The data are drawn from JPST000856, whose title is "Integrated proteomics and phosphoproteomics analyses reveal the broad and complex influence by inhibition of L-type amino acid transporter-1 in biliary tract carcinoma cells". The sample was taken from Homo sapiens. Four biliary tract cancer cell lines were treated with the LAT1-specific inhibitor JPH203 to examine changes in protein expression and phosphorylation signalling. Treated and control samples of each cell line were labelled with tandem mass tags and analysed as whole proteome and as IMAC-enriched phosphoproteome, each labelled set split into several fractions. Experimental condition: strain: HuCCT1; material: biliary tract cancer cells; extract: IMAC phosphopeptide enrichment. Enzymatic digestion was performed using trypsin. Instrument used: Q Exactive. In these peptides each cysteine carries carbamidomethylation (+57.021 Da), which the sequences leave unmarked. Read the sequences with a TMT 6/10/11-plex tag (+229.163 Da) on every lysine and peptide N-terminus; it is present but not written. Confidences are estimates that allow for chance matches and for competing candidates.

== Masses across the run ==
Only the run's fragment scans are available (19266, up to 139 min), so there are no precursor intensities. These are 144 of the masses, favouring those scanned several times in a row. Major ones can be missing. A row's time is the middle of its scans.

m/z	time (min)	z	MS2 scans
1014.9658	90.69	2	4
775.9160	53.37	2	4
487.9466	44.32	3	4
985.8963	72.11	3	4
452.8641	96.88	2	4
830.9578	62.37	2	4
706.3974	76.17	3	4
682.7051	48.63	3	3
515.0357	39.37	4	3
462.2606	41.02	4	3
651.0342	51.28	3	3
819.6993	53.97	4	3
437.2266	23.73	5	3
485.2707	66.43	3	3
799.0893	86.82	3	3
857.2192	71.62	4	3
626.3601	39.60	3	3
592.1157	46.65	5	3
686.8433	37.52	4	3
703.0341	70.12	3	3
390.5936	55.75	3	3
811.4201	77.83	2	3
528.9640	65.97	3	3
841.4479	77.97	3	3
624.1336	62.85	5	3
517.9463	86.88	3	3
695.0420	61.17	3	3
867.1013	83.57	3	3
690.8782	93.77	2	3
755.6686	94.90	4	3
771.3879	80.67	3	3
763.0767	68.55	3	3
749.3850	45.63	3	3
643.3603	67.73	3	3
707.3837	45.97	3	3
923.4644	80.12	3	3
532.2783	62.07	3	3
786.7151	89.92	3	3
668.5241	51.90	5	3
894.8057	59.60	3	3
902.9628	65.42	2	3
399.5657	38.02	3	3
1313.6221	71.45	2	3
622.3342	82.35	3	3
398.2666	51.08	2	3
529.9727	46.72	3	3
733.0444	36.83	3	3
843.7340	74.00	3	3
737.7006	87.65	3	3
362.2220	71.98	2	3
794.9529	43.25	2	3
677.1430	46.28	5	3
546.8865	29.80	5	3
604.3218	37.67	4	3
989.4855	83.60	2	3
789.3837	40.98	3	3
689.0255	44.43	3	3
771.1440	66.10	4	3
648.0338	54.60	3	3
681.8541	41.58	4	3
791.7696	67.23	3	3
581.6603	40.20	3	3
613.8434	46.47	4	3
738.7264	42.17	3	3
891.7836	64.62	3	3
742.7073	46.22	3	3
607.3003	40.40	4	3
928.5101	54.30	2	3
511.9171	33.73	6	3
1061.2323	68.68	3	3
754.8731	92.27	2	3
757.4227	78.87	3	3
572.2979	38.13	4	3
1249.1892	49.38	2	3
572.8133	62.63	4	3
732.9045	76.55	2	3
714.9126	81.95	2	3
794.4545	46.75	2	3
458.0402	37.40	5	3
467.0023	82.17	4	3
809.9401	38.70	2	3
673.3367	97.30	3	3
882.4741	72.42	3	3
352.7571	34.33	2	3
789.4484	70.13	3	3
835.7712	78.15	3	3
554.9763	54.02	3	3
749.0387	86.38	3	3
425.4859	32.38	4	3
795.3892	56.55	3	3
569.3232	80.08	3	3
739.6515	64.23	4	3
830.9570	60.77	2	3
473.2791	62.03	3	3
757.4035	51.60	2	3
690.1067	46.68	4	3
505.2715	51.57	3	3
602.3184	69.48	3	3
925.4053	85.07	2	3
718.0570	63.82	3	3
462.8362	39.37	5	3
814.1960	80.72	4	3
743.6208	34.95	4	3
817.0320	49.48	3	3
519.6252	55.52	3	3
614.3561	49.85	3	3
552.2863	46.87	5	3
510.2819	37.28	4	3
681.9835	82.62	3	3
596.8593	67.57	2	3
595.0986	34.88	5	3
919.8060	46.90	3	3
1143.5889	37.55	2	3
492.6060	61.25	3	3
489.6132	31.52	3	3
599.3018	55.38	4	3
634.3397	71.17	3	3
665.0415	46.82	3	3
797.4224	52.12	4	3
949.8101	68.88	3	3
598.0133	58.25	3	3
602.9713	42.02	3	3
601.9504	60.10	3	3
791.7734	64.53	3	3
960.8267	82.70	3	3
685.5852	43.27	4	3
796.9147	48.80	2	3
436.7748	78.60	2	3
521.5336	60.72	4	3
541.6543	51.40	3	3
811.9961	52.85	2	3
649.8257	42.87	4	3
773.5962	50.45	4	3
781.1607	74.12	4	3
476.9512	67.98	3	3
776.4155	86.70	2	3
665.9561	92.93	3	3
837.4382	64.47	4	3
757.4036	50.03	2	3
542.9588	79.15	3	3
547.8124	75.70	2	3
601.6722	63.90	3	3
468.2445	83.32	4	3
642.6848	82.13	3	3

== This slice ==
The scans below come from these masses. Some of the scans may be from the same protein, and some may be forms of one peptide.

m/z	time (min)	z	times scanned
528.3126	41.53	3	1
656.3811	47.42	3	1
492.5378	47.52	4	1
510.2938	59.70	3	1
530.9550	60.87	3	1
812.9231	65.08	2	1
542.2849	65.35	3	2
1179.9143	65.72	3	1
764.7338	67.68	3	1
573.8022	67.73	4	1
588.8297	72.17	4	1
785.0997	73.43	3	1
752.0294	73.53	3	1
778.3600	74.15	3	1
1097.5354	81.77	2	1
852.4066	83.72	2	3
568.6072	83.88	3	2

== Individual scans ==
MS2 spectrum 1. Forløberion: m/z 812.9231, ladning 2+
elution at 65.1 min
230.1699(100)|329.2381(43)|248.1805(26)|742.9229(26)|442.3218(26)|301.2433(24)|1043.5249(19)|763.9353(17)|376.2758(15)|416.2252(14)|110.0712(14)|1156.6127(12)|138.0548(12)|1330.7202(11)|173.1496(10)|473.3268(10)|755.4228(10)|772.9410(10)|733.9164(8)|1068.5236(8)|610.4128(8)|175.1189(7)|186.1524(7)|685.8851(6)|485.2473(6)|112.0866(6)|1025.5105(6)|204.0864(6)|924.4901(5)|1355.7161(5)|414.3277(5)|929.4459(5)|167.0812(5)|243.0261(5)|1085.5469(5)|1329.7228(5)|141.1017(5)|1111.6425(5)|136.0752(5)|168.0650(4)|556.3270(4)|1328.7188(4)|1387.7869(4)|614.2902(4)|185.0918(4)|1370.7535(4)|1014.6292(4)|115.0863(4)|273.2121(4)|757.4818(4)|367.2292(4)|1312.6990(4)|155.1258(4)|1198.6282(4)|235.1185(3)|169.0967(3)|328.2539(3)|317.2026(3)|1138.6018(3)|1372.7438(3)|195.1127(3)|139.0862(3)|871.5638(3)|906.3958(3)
Putative peptide: VLPAFRES(+79.97)PSGR, very high
Protein: Signal-induced proliferation-associated 1-like protein 1 (SIPA1L1, O43166)
Marked peaks:
y1 175.1189
y4 416.2252
b1 329.2381
b2 442.3218
b4 610.4128
b5 757.4818
y5-H3PO4 485.2473
y6-H3PO4 614.2902
y10-H3PO4 1085.5469
y11-H3PO4 1198.6282
b8-H3PO4 1111.6425
b8-H3PO4++ 556.3270
a1 301.2433
a2 414.3277
parent-H3PO4++ 763.9353
R-NH3 immonium 112.0866
cleaved tag 230.1699

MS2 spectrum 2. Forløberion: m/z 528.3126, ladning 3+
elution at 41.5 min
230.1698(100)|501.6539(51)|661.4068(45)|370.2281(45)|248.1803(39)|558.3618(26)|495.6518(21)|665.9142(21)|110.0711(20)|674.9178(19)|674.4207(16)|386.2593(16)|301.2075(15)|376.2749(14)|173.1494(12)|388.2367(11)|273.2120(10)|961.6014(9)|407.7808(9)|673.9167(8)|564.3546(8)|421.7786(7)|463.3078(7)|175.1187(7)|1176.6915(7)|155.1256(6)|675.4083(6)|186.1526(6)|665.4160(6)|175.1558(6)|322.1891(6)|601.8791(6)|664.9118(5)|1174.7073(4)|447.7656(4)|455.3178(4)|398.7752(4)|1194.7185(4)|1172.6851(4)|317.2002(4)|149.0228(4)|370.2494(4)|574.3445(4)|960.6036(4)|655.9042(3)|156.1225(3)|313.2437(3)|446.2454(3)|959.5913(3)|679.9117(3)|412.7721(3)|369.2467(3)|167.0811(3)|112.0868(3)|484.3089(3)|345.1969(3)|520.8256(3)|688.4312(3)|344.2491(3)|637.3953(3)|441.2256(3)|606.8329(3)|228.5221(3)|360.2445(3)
Putative peptide: AS(+79.97)PKPTSK, high
Protein: Signal-induced proliferation-associated 1-like protein 1 (SIPA1L1, O43166)
Marked peaks:
y1 376.2749
y2 463.3078
y3 564.3546
y4 661.4068
y6++ 558.3618
b1 301.2075
b2-H3PO4 370.2281
b4-H3PO4++ 412.7721
a1 273.2120
parent-H3PO4+++ 495.6518
cleaved tag 230.1698

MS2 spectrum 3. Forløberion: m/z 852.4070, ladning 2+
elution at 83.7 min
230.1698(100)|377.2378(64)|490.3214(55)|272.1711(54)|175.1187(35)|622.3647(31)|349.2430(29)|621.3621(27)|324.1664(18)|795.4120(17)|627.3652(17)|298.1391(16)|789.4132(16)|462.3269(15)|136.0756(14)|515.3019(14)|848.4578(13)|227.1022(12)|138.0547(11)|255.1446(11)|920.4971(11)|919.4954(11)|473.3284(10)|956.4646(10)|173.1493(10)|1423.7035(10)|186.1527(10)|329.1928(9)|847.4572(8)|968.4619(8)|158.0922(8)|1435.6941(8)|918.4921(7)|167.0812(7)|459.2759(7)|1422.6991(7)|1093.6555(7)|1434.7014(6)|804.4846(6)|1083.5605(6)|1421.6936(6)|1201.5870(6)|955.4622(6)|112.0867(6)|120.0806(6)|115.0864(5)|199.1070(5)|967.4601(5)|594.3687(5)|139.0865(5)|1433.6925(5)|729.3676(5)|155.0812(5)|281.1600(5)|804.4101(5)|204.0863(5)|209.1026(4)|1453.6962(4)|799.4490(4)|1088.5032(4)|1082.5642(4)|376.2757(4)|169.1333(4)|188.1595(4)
Putative peptide: FLMPEAYPSS(+79.97)PR, high / FLMPEAYPS(+79.97)SPR, very low
Localization is not certain.
Protein: Signal-induced proliferation-associated 1-like protein 1 (SIPA1L1, O43166)
Marked peaks (top candidate):
y1 175.1187
y2 272.1711
b1 377.2378
b2 490.3214
b3 621.3621
b5 847.4572
b6 918.4921
y1-NH3 158.0922
y2-NH3 255.1446
a1 349.2430
a2 462.3269
internal PEA 298.1391
R-NH3 immonium 112.0867
F immonium 120.0806
Y immonium 136.0756
cleaved tag 230.1698

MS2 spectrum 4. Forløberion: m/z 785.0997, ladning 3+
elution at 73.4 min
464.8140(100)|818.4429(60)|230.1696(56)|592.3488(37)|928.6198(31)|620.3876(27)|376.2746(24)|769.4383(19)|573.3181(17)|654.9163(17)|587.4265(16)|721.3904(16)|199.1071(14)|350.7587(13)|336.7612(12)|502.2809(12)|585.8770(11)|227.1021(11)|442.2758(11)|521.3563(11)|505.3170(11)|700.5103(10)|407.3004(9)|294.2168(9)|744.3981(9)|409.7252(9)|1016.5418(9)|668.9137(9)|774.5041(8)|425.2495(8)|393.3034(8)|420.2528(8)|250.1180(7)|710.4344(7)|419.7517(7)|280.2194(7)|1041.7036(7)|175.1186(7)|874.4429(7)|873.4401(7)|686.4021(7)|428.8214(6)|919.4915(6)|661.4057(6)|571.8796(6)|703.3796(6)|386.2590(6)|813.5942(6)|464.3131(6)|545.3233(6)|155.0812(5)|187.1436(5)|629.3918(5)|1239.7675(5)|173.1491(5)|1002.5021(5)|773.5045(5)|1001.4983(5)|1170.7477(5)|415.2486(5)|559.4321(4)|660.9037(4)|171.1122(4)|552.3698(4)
Putative peptide: KLIDLESPT(+79.97)PESQ(+0.98)K, moderate
Protein: Signal-induced proliferation-associated 1-like protein 1 (SIPA1L1, O43166), if the peptide is right
Marked peaks:
y1 376.2746
y2 505.3170
y3 592.3488
y4 721.3904
y5 818.4429
y5++ 409.7252
b1 587.4265
b1++ 294.2168
b2 700.5103
b2++ 350.7587
b3 813.5942
b3++ 407.3004
b4 928.6198
b4++ 464.8140
b5 1041.7036
b5++ 521.3563
b6 1170.7477
b6++ 585.8770
b7++ 629.3918
y4-H2O 703.3796
b7-H2O 1239.7675
b7-H2O++ 620.3876
b8-H2O++ 668.9137
a1 559.4321
internal PE-CO 199.1071
internal PE 227.1021
cleaved tag 230.1696

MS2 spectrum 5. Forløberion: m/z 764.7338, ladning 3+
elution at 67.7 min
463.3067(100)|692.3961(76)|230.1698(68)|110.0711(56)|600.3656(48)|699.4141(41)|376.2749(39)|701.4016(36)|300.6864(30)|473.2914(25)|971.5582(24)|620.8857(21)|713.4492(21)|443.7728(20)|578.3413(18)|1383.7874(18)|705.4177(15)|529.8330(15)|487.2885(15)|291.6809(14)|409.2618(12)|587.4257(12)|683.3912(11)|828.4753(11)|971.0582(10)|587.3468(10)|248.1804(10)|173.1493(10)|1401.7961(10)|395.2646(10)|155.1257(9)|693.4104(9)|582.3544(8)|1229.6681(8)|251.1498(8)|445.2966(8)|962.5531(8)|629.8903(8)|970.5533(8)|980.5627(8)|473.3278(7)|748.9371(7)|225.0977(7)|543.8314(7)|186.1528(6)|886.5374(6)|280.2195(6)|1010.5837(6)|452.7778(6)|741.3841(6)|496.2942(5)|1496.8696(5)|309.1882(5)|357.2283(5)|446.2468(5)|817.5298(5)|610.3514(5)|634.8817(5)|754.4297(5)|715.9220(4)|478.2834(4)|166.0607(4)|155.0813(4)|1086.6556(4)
Putative peptide: KTES(+79.97)SLS(+79.97)LDIHSK, moderate / KTESS(+79.97)LS(+79.97)LDIHSK, very low
Localization is not certain.
Protein: Signal-induced proliferation-associated 1-like protein 1 (SIPA1L1, O43166)
Marked peaks (top candidate):
y1 376.2749
y2 463.3067
y3 600.3656
y3++ 300.6864
y4 713.4492
y4++ 357.2283
y5 828.4753
b1 587.4257
b3++ 409.2618
y2-H2O 445.2966
y3-H2O 582.3544
y3-H2O++ 291.6809
y7-H3PO4 1010.5837
b4-H3PO4 886.5374
b4-H3PO4++ 443.7728
b5-H3PO4++ 487.2885
b6-H3PO4 1086.6556
b6-H3PO4++ 543.8314
b9-H3PO4++ 741.3841
internal HS 225.0977
internal IH 251.1498
H immonium 110.0711
cleaved tag 230.1698

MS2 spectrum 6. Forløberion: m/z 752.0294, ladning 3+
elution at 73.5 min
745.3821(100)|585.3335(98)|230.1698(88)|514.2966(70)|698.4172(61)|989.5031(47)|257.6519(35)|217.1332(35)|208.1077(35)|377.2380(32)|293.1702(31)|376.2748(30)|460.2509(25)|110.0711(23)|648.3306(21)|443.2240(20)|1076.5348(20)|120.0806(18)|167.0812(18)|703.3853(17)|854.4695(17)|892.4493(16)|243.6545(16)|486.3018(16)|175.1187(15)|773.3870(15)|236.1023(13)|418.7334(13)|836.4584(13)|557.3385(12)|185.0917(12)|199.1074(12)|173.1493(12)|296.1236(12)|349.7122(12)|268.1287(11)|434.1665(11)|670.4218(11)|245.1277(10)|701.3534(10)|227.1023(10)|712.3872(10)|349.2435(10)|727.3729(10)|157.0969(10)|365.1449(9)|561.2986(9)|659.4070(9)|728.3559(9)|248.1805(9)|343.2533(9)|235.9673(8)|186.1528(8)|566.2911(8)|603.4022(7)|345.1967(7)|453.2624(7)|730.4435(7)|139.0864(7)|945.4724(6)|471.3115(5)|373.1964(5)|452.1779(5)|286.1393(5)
Putative peptide: FHALSS(+79.97)PQSPFPSTPTSR at M+1, moderate / FHALS(+79.97)SPQSPFPSTPTSR at M+1, very low / FHALSS(+79.97)PQ(+0.98)SPFPSTPTSR, very low
Protein: Signal-induced proliferation-associated 1-like protein 1 (SIPA1L1, O43166)
Marked peaks (top candidate):
y1 175.1187
y4 460.2509
y5 561.2986
y6 648.3306
y7 745.3821
y7++ 373.1964
y8 892.4493
y9 989.5031
y10 1076.5348
b1 377.2380
b2 514.2966
b2++ 257.6519
b3 585.3335
b3++ 293.1702
b4 698.4172
b4++ 349.7122
y4-NH3 443.2240
y7-H2O 727.3729
y7-NH3 728.3559
b6-H3PO4 854.4695
a1 349.2435
a2 486.3018
a3 557.3385
a4 670.4218
internal SP-CO 157.0969
internal SP-H2O 167.0812
internal SP 185.0917
internal TP 199.1074
internal PF-CO 217.1332
internal PF 245.1277
internal PST-H2O 268.1287
internal PST 286.1393
H immonium 110.0711
F immonium 120.0806
cleaved tag 230.1698

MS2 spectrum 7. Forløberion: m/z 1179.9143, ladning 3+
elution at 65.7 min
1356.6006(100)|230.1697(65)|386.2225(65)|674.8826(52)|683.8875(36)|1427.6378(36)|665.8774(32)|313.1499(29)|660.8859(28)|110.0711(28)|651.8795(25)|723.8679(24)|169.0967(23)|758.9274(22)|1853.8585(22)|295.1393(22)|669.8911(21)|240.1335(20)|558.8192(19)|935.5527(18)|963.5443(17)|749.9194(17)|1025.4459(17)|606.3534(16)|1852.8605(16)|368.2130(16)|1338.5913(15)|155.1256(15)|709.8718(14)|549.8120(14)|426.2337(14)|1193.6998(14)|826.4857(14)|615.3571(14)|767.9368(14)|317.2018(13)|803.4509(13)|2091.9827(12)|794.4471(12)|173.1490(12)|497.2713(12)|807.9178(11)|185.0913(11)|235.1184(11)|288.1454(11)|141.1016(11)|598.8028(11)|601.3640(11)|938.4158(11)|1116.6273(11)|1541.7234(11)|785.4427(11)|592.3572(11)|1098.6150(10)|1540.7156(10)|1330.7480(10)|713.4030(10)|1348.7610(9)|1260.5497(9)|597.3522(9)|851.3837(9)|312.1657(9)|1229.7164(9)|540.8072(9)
Putative peptide: SS(+79.97)PKEELHPAAPSQLAPSFSSSSSSSSGPR, high / S(+79.97)SPKEELHPAAPSQLAPSFSSSSSSSSGPR, very low
Localization is not certain.
Protein: Signal-induced proliferation-associated 1-like protein 1 (SIPA1L1, O43166)
Marked peaks (top candidate):
y9 851.3837
y10 938.4158
y11 1025.4459
y14 1356.6006
y15 1427.6378
y16 1540.7156
y19 1852.8605
y22 2091.9827
b1 317.2018
b6++ 598.8028
b8++ 723.8679
b10++ 807.9178
y3-NH3 312.1657
y14-H2O 1338.5913
b2-H3PO4 386.2225
b6-H3PO4 1098.6150
b6-H3PO4++ 549.8120
b7-H3PO4++ 606.3534
b8-H3PO4 1348.7610
b8-H3PO4++ 674.8826
b10-H3PO4++ 758.9274
b11-H3PO4++ 794.4471
internal PA-CO 141.1016
internal PA 169.0967
internal PS 185.0913
internal HP 235.1184
internal PAA 240.1335
internal PSQ-H2O 295.1393
internal PSQ 313.1499
internal PSQL 426.2337
internal PSQLA 497.2713
internal PKEE 713.4030
internal PKEEL 826.4857
internal PKEELH 963.5443
H immonium 110.0711
cleaved tag 230.1697
y16 13C 1541.7234
y19 13C 1853.8585

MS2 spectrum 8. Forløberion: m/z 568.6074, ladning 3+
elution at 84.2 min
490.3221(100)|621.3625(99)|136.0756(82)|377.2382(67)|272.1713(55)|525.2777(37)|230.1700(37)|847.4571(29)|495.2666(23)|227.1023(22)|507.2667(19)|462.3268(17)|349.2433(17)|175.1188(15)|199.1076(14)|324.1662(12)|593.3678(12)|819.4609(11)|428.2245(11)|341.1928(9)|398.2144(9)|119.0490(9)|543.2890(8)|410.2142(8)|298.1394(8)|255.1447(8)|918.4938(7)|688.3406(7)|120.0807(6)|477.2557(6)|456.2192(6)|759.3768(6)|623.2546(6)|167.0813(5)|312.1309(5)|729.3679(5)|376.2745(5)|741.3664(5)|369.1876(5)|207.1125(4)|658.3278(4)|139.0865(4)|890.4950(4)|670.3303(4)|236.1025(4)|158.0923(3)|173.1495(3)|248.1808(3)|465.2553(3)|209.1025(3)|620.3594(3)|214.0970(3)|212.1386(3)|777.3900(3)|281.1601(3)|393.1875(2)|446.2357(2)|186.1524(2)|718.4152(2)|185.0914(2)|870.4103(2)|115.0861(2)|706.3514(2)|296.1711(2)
The same neutral mass as scan 3, in a different charge state and at about the same time. Recurring here: scan 3's b1, b2, b3, b5, b6, y1 and y2.
Putative peptide: FLMPEAYPSS(+79.97)PR, high
Protein: Signal-induced proliferation-associated 1-like protein 1 (SIPA1L1, O43166)
Marked peaks:
y1 175.1188
y2 272.1713
y5 623.2546
y5++ 312.1309
b1 377.2382
b2 490.3221
b3 621.3625
b4 718.4152
b5 847.4571
b6 918.4938
y1-NH3 158.0923
y2-NH3 255.1447
y3-H3PO4 341.1928
y4-H3PO4 428.2245
y5-H3PO4 525.2777
y6-H3PO4 688.3406
y7-H3PO4 759.3768
a1 349.2433
a2 462.3268
a3 593.3678
a5 819.4609
a6 890.4950
internal PS-H2O 167.0813
internal PS 185.0914
internal PE-CO 199.1076
internal PE 227.1023
internal PEA 298.1394
F immonium 120.0807
Y immonium 136.0756
cleaved tag 230.1700

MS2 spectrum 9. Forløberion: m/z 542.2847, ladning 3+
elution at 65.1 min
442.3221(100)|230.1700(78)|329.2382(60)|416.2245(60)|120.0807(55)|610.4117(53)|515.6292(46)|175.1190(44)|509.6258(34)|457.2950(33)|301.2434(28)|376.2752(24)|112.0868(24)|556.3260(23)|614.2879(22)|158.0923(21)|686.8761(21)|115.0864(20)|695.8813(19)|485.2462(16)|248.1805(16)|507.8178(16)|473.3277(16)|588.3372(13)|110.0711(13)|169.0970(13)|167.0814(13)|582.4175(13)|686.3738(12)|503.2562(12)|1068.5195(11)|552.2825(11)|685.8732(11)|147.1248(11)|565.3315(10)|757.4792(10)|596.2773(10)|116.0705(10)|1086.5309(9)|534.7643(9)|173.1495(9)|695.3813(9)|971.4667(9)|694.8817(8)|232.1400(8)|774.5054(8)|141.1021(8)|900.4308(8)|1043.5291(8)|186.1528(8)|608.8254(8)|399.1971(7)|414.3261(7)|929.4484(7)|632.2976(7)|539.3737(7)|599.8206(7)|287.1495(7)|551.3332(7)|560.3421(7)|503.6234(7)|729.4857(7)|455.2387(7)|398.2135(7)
The same neutral mass as scan 1, in a different charge state and at about the same time. Recurring here: scan 1's b1, b2, b4, b5, y1 and y4.
Putative peptide: VLPAFRES(+79.97)PSGR, very high
Protein: Signal-induced proliferation-associated 1-like protein 1 (SIPA1L1, O43166)
Marked peaks:
y1 175.1190
y2 232.1400
y4 416.2245
b1 329.2382
b2 442.3221
b3 539.3737
b4 610.4117
b5 757.4792
b6++ 457.2950
y1-NH3 158.0923
y4-H2O 398.2135
y4-NH3 399.1971
y5-H3PO4 485.2462
y6-H3PO4 614.2879
y11-H3PO4++ 599.8206
b8-H3PO4++ 556.3260
a1 301.2434
a2 414.3261
a4 582.4175
a5 729.4857
parent-H3PO4+++ 509.6258
internal PA-CO 141.1021
internal PA 169.0970
R-NH3 immonium 112.0868
F immonium 120.0807
cleaved tag 230.1700

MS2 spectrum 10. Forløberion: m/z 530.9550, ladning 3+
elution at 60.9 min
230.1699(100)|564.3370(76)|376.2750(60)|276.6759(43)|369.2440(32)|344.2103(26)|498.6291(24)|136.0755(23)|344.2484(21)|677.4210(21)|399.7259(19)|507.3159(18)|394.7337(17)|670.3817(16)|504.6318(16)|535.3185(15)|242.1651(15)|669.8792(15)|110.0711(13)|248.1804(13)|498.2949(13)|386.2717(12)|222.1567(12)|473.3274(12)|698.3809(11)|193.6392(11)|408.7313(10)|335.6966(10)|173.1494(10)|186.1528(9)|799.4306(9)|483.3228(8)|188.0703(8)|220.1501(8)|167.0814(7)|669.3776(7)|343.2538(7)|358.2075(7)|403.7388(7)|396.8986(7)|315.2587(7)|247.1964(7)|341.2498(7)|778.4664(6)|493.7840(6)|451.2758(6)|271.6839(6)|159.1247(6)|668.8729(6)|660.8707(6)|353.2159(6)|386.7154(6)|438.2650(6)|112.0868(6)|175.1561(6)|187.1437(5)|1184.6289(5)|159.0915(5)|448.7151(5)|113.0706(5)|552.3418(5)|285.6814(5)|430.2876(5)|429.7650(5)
Putative peptide: RPS(+79.97)YTLGMK, very high
Protein: Signal-induced proliferation-associated 1-like protein 1 (SIPA1L1, O43166)
Marked peaks:
y1 376.2750
y2 507.3159
y3 564.3370
y4 677.4210
y5 778.4664
b1 386.2717
b1++ 193.6392
b2 483.3228
b2++ 242.1651
b3-H3PO4 552.3418
b3-H3PO4++ 276.6759
b4-H3PO4++ 358.2075
b5-H3PO4++ 408.7313
b5-H2O++ 448.7151
b7-H3PO4++ 493.7840
parent-H3PO4+++ 498.2949
R-NH3 immonium 112.0868
Y immonium 136.0755
cleaved tag 230.1699

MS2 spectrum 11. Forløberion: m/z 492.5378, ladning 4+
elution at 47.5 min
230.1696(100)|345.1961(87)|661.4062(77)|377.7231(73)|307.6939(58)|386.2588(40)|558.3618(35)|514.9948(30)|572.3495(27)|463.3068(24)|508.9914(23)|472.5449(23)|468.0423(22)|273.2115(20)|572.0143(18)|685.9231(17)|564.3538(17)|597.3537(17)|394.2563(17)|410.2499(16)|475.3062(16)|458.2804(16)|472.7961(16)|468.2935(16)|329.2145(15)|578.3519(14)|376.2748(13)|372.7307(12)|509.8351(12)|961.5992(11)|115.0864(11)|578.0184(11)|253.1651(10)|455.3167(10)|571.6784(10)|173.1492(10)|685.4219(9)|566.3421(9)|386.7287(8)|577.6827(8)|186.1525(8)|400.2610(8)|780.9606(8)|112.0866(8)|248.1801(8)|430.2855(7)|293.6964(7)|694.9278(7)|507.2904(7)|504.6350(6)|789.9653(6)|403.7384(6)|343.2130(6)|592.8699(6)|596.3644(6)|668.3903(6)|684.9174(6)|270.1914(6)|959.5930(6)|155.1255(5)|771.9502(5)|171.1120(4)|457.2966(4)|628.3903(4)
Against scan 2, this peptide measures about 384.21 Da heavier. Shared peaks include that scan's y1, y2, y3, y4 and y6++. Shifted by that mass: scan 2's b1 to 685.4219 (b4 here).
Putative peptide: DLRAS(+79.97)PKPTSK, very high
Protein: Signal-induced proliferation-associated 1-like protein 1 (SIPA1L1, O43166)
Marked peaks:
y1 376.2748
y2 463.3068
y3 564.3538
y4 661.4062
y5++ 509.8351
y6++ 558.3618
b1 345.1961
b2 458.2804
b3++ 307.6939
b4 685.4219
b4++ 343.2130
y7-H3PO4++ 592.8699
y8-H3PO4++ 628.3903
b3-H2O 596.3644
b3-NH3 597.3537
b4-NH3 668.3903
b5-H3PO4++ 377.7231
a2 430.2855
parent-H3PO4++++ 468.0423
internal LR 270.1914
internal PK 455.3167
R-NH3 immonium 112.0866
cleaved tag 230.1696
parent-H3PO4++++ 13C 468.2935

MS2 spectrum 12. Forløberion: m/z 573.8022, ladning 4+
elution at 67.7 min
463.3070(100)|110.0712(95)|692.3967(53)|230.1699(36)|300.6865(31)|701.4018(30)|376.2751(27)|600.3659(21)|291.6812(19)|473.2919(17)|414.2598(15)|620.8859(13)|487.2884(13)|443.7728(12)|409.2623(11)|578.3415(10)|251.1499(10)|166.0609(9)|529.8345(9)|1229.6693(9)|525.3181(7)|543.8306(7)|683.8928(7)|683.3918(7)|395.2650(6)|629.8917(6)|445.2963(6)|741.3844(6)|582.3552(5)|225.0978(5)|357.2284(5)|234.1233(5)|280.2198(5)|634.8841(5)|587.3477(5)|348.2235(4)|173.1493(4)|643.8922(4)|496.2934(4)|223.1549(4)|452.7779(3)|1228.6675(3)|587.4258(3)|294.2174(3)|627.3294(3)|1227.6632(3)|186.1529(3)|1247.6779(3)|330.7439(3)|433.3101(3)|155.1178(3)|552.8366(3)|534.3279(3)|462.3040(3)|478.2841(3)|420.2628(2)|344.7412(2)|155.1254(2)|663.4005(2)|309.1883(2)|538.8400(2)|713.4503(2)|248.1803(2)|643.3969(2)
Putative peptide: KTES(+79.97)SLS(+79.97)LDIHSK, low / KTESS(+79.97)LS(+79.97)LDIHSK, low
Localization is not certain.
Protein: Signal-induced proliferation-associated 1-like protein 1 (SIPA1L1, O43166)
Marked peaks (top candidate):
y1 376.2751
y2 463.3070
y3 600.3659
y3++ 300.6865
y4 713.4503
y4++ 357.2284
b1 587.4258
b1++ 294.2174
b2++ 344.7412
b3++ 409.2623
y2-H2O 445.2963
y2-H2O++ 223.1549
y3-H2O 582.3552
y3-H2O++ 291.6812
y4-H2O++ 348.2235
b4-H3PO4++ 443.7728
b5-H3PO4++ 487.2884
b6-H3PO4++ 543.8306
b7-H3PO4++ 627.3294
b9-H3PO4++ 741.3844
internal HS 225.0978
internal IH 251.1499
H immonium 110.0712
cleaved tag 230.1699

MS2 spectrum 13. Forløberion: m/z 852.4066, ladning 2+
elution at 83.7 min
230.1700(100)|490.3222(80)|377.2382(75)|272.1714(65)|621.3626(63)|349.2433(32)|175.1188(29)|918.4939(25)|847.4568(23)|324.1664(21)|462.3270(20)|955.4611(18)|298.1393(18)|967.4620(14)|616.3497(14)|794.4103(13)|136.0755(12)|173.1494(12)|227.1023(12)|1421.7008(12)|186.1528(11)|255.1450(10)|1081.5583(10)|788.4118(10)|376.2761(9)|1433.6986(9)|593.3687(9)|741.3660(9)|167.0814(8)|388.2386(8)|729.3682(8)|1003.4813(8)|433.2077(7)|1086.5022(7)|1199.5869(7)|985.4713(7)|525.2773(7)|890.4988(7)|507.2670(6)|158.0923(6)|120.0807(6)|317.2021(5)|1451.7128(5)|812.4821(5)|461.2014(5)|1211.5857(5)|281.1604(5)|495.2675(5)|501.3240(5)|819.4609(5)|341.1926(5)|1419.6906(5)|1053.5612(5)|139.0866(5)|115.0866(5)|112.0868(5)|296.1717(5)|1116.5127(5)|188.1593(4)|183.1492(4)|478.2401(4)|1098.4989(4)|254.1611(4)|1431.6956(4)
The same precursor as scan 3 and at about the same time. Recurring here: scan 3's b1, b2, b3, b5, b6, y1 and y2.
Putative peptide: FLMPEAYPSS(+79.97)PR, very high
Protein: Signal-induced proliferation-associated 1-like protein 1 (SIPA1L1, O43166)
Marked peaks:
y1 175.1188
y2 272.1714
b1 377.2382
b2 490.3222
b3 621.3626
b5 847.4568
b6 918.4939
b7 1081.5583
y1-NH3 158.0923
y2-H2O 254.1611
y2-NH3 255.1450
y3-H3PO4 341.1926
y5-H3PO4 525.2773
y9-H3PO4 985.4713
y10-H3PO4 1116.5127
a1 349.2433
a2 462.3270
a3 593.3687
a5 819.4609
a6 890.4988
a7 1053.5612
internal PE 227.1023
internal PEA 298.1393
internal PEAY 461.2014
R-NH3 immonium 112.0868
F immonium 120.0807
Y immonium 136.0755
cleaved tag 230.1700

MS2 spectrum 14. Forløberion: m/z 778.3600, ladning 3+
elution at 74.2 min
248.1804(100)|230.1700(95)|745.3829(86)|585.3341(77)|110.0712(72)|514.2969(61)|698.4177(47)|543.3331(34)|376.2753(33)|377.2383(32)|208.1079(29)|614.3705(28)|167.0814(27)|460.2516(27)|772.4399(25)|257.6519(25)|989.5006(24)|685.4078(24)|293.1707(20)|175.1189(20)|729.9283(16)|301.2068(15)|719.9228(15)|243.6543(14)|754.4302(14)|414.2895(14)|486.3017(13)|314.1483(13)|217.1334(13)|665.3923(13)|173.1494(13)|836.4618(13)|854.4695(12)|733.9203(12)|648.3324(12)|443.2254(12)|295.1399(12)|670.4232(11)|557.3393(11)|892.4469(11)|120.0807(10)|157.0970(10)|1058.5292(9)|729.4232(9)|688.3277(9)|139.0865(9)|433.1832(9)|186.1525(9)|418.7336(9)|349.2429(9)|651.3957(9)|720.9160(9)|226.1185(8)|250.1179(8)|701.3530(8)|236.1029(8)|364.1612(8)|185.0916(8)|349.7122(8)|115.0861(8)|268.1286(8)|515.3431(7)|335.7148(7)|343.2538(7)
Putative peptide: FHALSS(+79.97)PQS(+79.97)PFPSTPTSR, high / FHALS(+79.97)SPQS(+79.97)PFPSTPTSR, very low
Localization is not certain.
Protein: Signal-induced proliferation-associated 1-like protein 1 (SIPA1L1, O43166)
Marked peaks (top candidate):
y1 175.1189
y4 460.2516
y6 648.3324
y7 745.3829
y8 892.4469
y9 989.5006
b1 377.2383
b2 514.2969
b2++ 257.6519
b3 585.3341
b3++ 293.1707
b4 698.4177
b4++ 349.7122
y4-NH3 443.2254
y10-H3PO4 1058.5292
b6-H3PO4 854.4695
a1 349.2429
a2 486.3017
a3 557.3393
a4 670.4232
internal PS-CO 157.0970
internal PS-H2O 167.0814
internal PS 185.0916
internal PQ 226.1185
H immonium 110.0712
F immonium 120.0807
cleaved tag 230.1700

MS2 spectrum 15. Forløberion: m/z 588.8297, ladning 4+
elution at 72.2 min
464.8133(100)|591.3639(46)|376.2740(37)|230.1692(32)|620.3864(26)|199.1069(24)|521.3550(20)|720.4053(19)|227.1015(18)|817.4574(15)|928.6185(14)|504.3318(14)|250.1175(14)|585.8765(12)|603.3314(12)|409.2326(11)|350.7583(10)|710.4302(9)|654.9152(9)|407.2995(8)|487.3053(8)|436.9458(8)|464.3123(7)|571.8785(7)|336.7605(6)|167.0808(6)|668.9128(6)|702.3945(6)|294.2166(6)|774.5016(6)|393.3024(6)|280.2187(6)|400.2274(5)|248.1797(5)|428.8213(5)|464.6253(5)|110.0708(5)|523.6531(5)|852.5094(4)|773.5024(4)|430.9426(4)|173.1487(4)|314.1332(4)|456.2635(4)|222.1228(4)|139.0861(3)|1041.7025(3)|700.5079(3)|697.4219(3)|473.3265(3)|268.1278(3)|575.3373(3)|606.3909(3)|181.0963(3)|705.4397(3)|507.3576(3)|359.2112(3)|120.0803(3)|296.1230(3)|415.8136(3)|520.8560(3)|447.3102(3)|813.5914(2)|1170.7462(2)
Putative peptide: KLIDLES(+79.97)PTPESQK, very high
Protein: Signal-induced proliferation-associated 1-like protein 1 (SIPA1L1, O43166)
Marked peaks:
y1 376.2740
y2 504.3318
y3 591.3639
y4 720.4053
y5 817.4574
y5++ 409.2326
b1++ 294.2166
b2 700.5079
b2++ 350.7583
b3 813.5914
b3++ 407.2995
b4 928.6185
b4++ 464.8133
b5 1041.7025
b5++ 521.3550
b6 1170.7462
b6++ 585.8765
y2-NH3 487.3053
y4-H2O 702.3945
y5-H2O++ 400.2274
b7-H3PO4++ 620.3864
b8-H3PO4++ 668.9128
internal PT-H2O 181.0963
internal PT 199.1069
internal PE 227.1015
internal PES-H2O 296.1230
internal PES 314.1332
cleaved tag 230.1692

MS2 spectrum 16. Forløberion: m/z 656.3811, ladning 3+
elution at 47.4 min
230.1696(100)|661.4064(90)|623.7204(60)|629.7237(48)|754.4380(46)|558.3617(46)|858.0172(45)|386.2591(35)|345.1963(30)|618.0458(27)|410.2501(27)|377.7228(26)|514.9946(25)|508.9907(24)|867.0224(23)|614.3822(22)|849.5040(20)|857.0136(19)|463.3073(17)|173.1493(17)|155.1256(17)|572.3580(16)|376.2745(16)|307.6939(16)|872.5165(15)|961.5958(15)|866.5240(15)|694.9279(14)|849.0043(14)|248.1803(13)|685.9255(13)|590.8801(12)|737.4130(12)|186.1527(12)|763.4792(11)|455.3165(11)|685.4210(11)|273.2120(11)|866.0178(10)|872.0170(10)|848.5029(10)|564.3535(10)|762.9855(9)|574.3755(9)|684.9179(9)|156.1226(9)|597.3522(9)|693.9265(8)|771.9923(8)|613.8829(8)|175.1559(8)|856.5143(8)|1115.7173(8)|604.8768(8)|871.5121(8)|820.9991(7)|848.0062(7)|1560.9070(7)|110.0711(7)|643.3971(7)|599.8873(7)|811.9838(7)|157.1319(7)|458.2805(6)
The same neutral mass as scan 11, at another charge and at about the same time. Shared peaks include that scan's b2, b3++, b4, y1, y2, y3, y4 and y6++.
Putative peptide: DLRAS(+79.97)PKPTSK, very high
Protein: Signal-induced proliferation-associated 1-like protein 1 (SIPA1L1, O43166)
Marked peaks:
y1 376.2745
y2 463.3073
y3 564.3535
y4 661.4064
y6 1115.7173
y6++ 558.3617
b1 345.1963
b2 458.2805
b3 614.3822
b3++ 307.6939
b4 685.4210
y4-H2O 643.3971
y10-H3PO4++ 762.9855
b3-NH3 597.3522
b5-H3PO4 754.4380
b5-H3PO4++ 377.7228
b7-H3PO4++ 604.8768
parent-H3PO4+++ 623.7204
cleaved tag 230.1696

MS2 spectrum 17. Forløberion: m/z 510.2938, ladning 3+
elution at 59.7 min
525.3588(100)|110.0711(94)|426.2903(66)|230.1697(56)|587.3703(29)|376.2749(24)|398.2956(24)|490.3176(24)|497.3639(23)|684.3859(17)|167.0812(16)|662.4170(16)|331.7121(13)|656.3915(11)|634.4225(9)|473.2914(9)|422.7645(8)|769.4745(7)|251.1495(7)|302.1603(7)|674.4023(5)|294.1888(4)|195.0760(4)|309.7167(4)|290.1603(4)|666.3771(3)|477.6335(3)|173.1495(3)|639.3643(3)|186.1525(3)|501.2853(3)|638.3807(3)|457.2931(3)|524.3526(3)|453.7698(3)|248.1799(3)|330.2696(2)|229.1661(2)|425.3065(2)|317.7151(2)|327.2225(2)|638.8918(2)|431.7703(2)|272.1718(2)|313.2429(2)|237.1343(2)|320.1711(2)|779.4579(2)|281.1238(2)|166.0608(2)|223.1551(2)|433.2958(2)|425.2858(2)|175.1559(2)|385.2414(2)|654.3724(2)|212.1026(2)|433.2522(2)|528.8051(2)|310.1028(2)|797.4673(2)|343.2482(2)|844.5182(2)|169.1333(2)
Putative peptide: PVVHLS(+79.97)PNK, very high
Protein: Signal-induced proliferation-associated 1-like protein 1 (SIPA1L1, O43166)
Marked peaks:
y1 376.2749
y2 490.3176
y3 587.3703
y3++ 294.1888
b1 327.2225
b2 426.2903
b3 525.3588
b4 662.4170
b4++ 331.7121
y2-NH3 473.2914
y4-H3PO4 656.3915
y5-H3PO4 769.4745
y5-H3PO4++ 385.2414
y6-H3PO4++ 453.7698
b6-H3PO4 844.5182
b6-H3PO4++ 422.7645
a2 398.2956
a3 497.3639
a4 634.4225
parent-H3PO4+++ 477.6335
internal PN 212.1026
internal HL-CO 223.1551
internal VH 237.1343
internal HL 251.1495
H immonium 110.0711
cleaved tag 230.1697

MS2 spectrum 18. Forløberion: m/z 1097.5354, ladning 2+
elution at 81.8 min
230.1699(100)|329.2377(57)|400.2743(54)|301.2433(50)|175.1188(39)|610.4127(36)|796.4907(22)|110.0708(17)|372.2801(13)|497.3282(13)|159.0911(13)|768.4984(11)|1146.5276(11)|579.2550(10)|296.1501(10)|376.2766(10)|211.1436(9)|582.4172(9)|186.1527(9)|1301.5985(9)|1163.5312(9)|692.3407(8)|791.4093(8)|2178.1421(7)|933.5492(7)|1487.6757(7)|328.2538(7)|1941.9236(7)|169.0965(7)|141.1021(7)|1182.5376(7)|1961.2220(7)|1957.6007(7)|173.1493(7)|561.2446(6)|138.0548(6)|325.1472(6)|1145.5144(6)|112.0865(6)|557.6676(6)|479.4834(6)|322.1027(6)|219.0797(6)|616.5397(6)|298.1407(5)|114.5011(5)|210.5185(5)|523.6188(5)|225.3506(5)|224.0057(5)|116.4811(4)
Putative peptide: VAPLWHS(+79.97)SSEVISMADR, low / VAPLWHSSS(+79.97)EVISMADR, very low / VAPLWHSS(+79.97)SEVISMADR, very low
Localization is not certain.
Protein: Signal-induced proliferation-associated 1-like protein 1 (SIPA1L1, O43166)
Marked peaks (top candidate):
y1 175.1188
y5 579.2550
y6 692.3407
y7 791.4093
b1 329.2377
b2 400.2743
b3 497.3282
b4 610.4127
b5 796.4907
b6 933.5492
y5-H2O 561.2446
y11-H3PO4 1163.5312
a1 301.2433
a2 372.2801
a4 582.4172
a5 768.4984
internal AP-CO 141.1021
internal AP 169.0965
internal PL 211.1436
internal SM 219.0797
H immonium 110.0708
R-NH3 immonium 112.0865
W immonium 159.0911
cleaved tag 230.1699

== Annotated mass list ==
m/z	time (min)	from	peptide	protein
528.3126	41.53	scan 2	AS(+79.97)PKPTSK	SIPA1L1
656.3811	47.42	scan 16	DLRAS(+79.97)PKPTSK	SIPA1L1
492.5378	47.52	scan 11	DLRAS(+79.97)PKPTSK	SIPA1L1
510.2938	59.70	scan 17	PVVHLS(+79.97)PNK	SIPA1L1
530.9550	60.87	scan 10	RPS(+79.97)YTLGMK	SIPA1L1
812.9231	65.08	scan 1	VLPAFRES(+79.97)PSGR	SIPA1L1
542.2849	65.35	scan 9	VLPAFRES(+79.97)PSGR	SIPA1L1
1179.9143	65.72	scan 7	SS(+79.97)PKEELHPAAPSQLAPSFSSSSSSSSGPR (site uncertain)	SIPA1L1
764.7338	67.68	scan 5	KTES(+79.97)SLS(+79.97)LDIHSK (site uncertain)	SIPA1L1
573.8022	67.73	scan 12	KTES(+79.97)SLS(+79.97)LDIHSK (site uncertain)	SIPA1L1
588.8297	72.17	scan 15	KLIDLES(+79.97)PTPESQK	SIPA1L1
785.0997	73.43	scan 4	KLIDLESPT(+79.97)PESQ(+0.98)K (uncertain)	SIPA1L1, if the peptide is right
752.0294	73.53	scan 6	FHALSS(+79.97)PQSPFPSTPTSR at M+1 (modification uncertain)	SIPA1L1
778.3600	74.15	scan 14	FHALSS(+79.97)PQS(+79.97)PFPSTPTSR (site uncertain)	SIPA1L1
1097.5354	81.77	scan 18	VAPLWHS(+79.97)SSEVISMADR (site uncertain)	SIPA1L1
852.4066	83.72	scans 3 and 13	FLMPEAYPSS(+79.97)PR	SIPA1L1
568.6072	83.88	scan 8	FLMPEAYPSS(+79.97)PR	SIPA1L1

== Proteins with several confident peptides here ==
- Scans 1, 2, 3, 5, 6, 7, 8, 9, 10, 11, 12, 13, 14, 15, 16, 17 and 18: 11 peptides of Signal-induced proliferation-associated 1-like protein 1 (SIPA1L1, O43166). These scans cover residues 153-164, 1248-1259, 1265-1273, 1359-1375, 1387-1399, 1442-1471, 1524-1534, 1543-1556, 1560-1577 and 1630-1638 of its 1804 residues. Scan 4 may belong here too.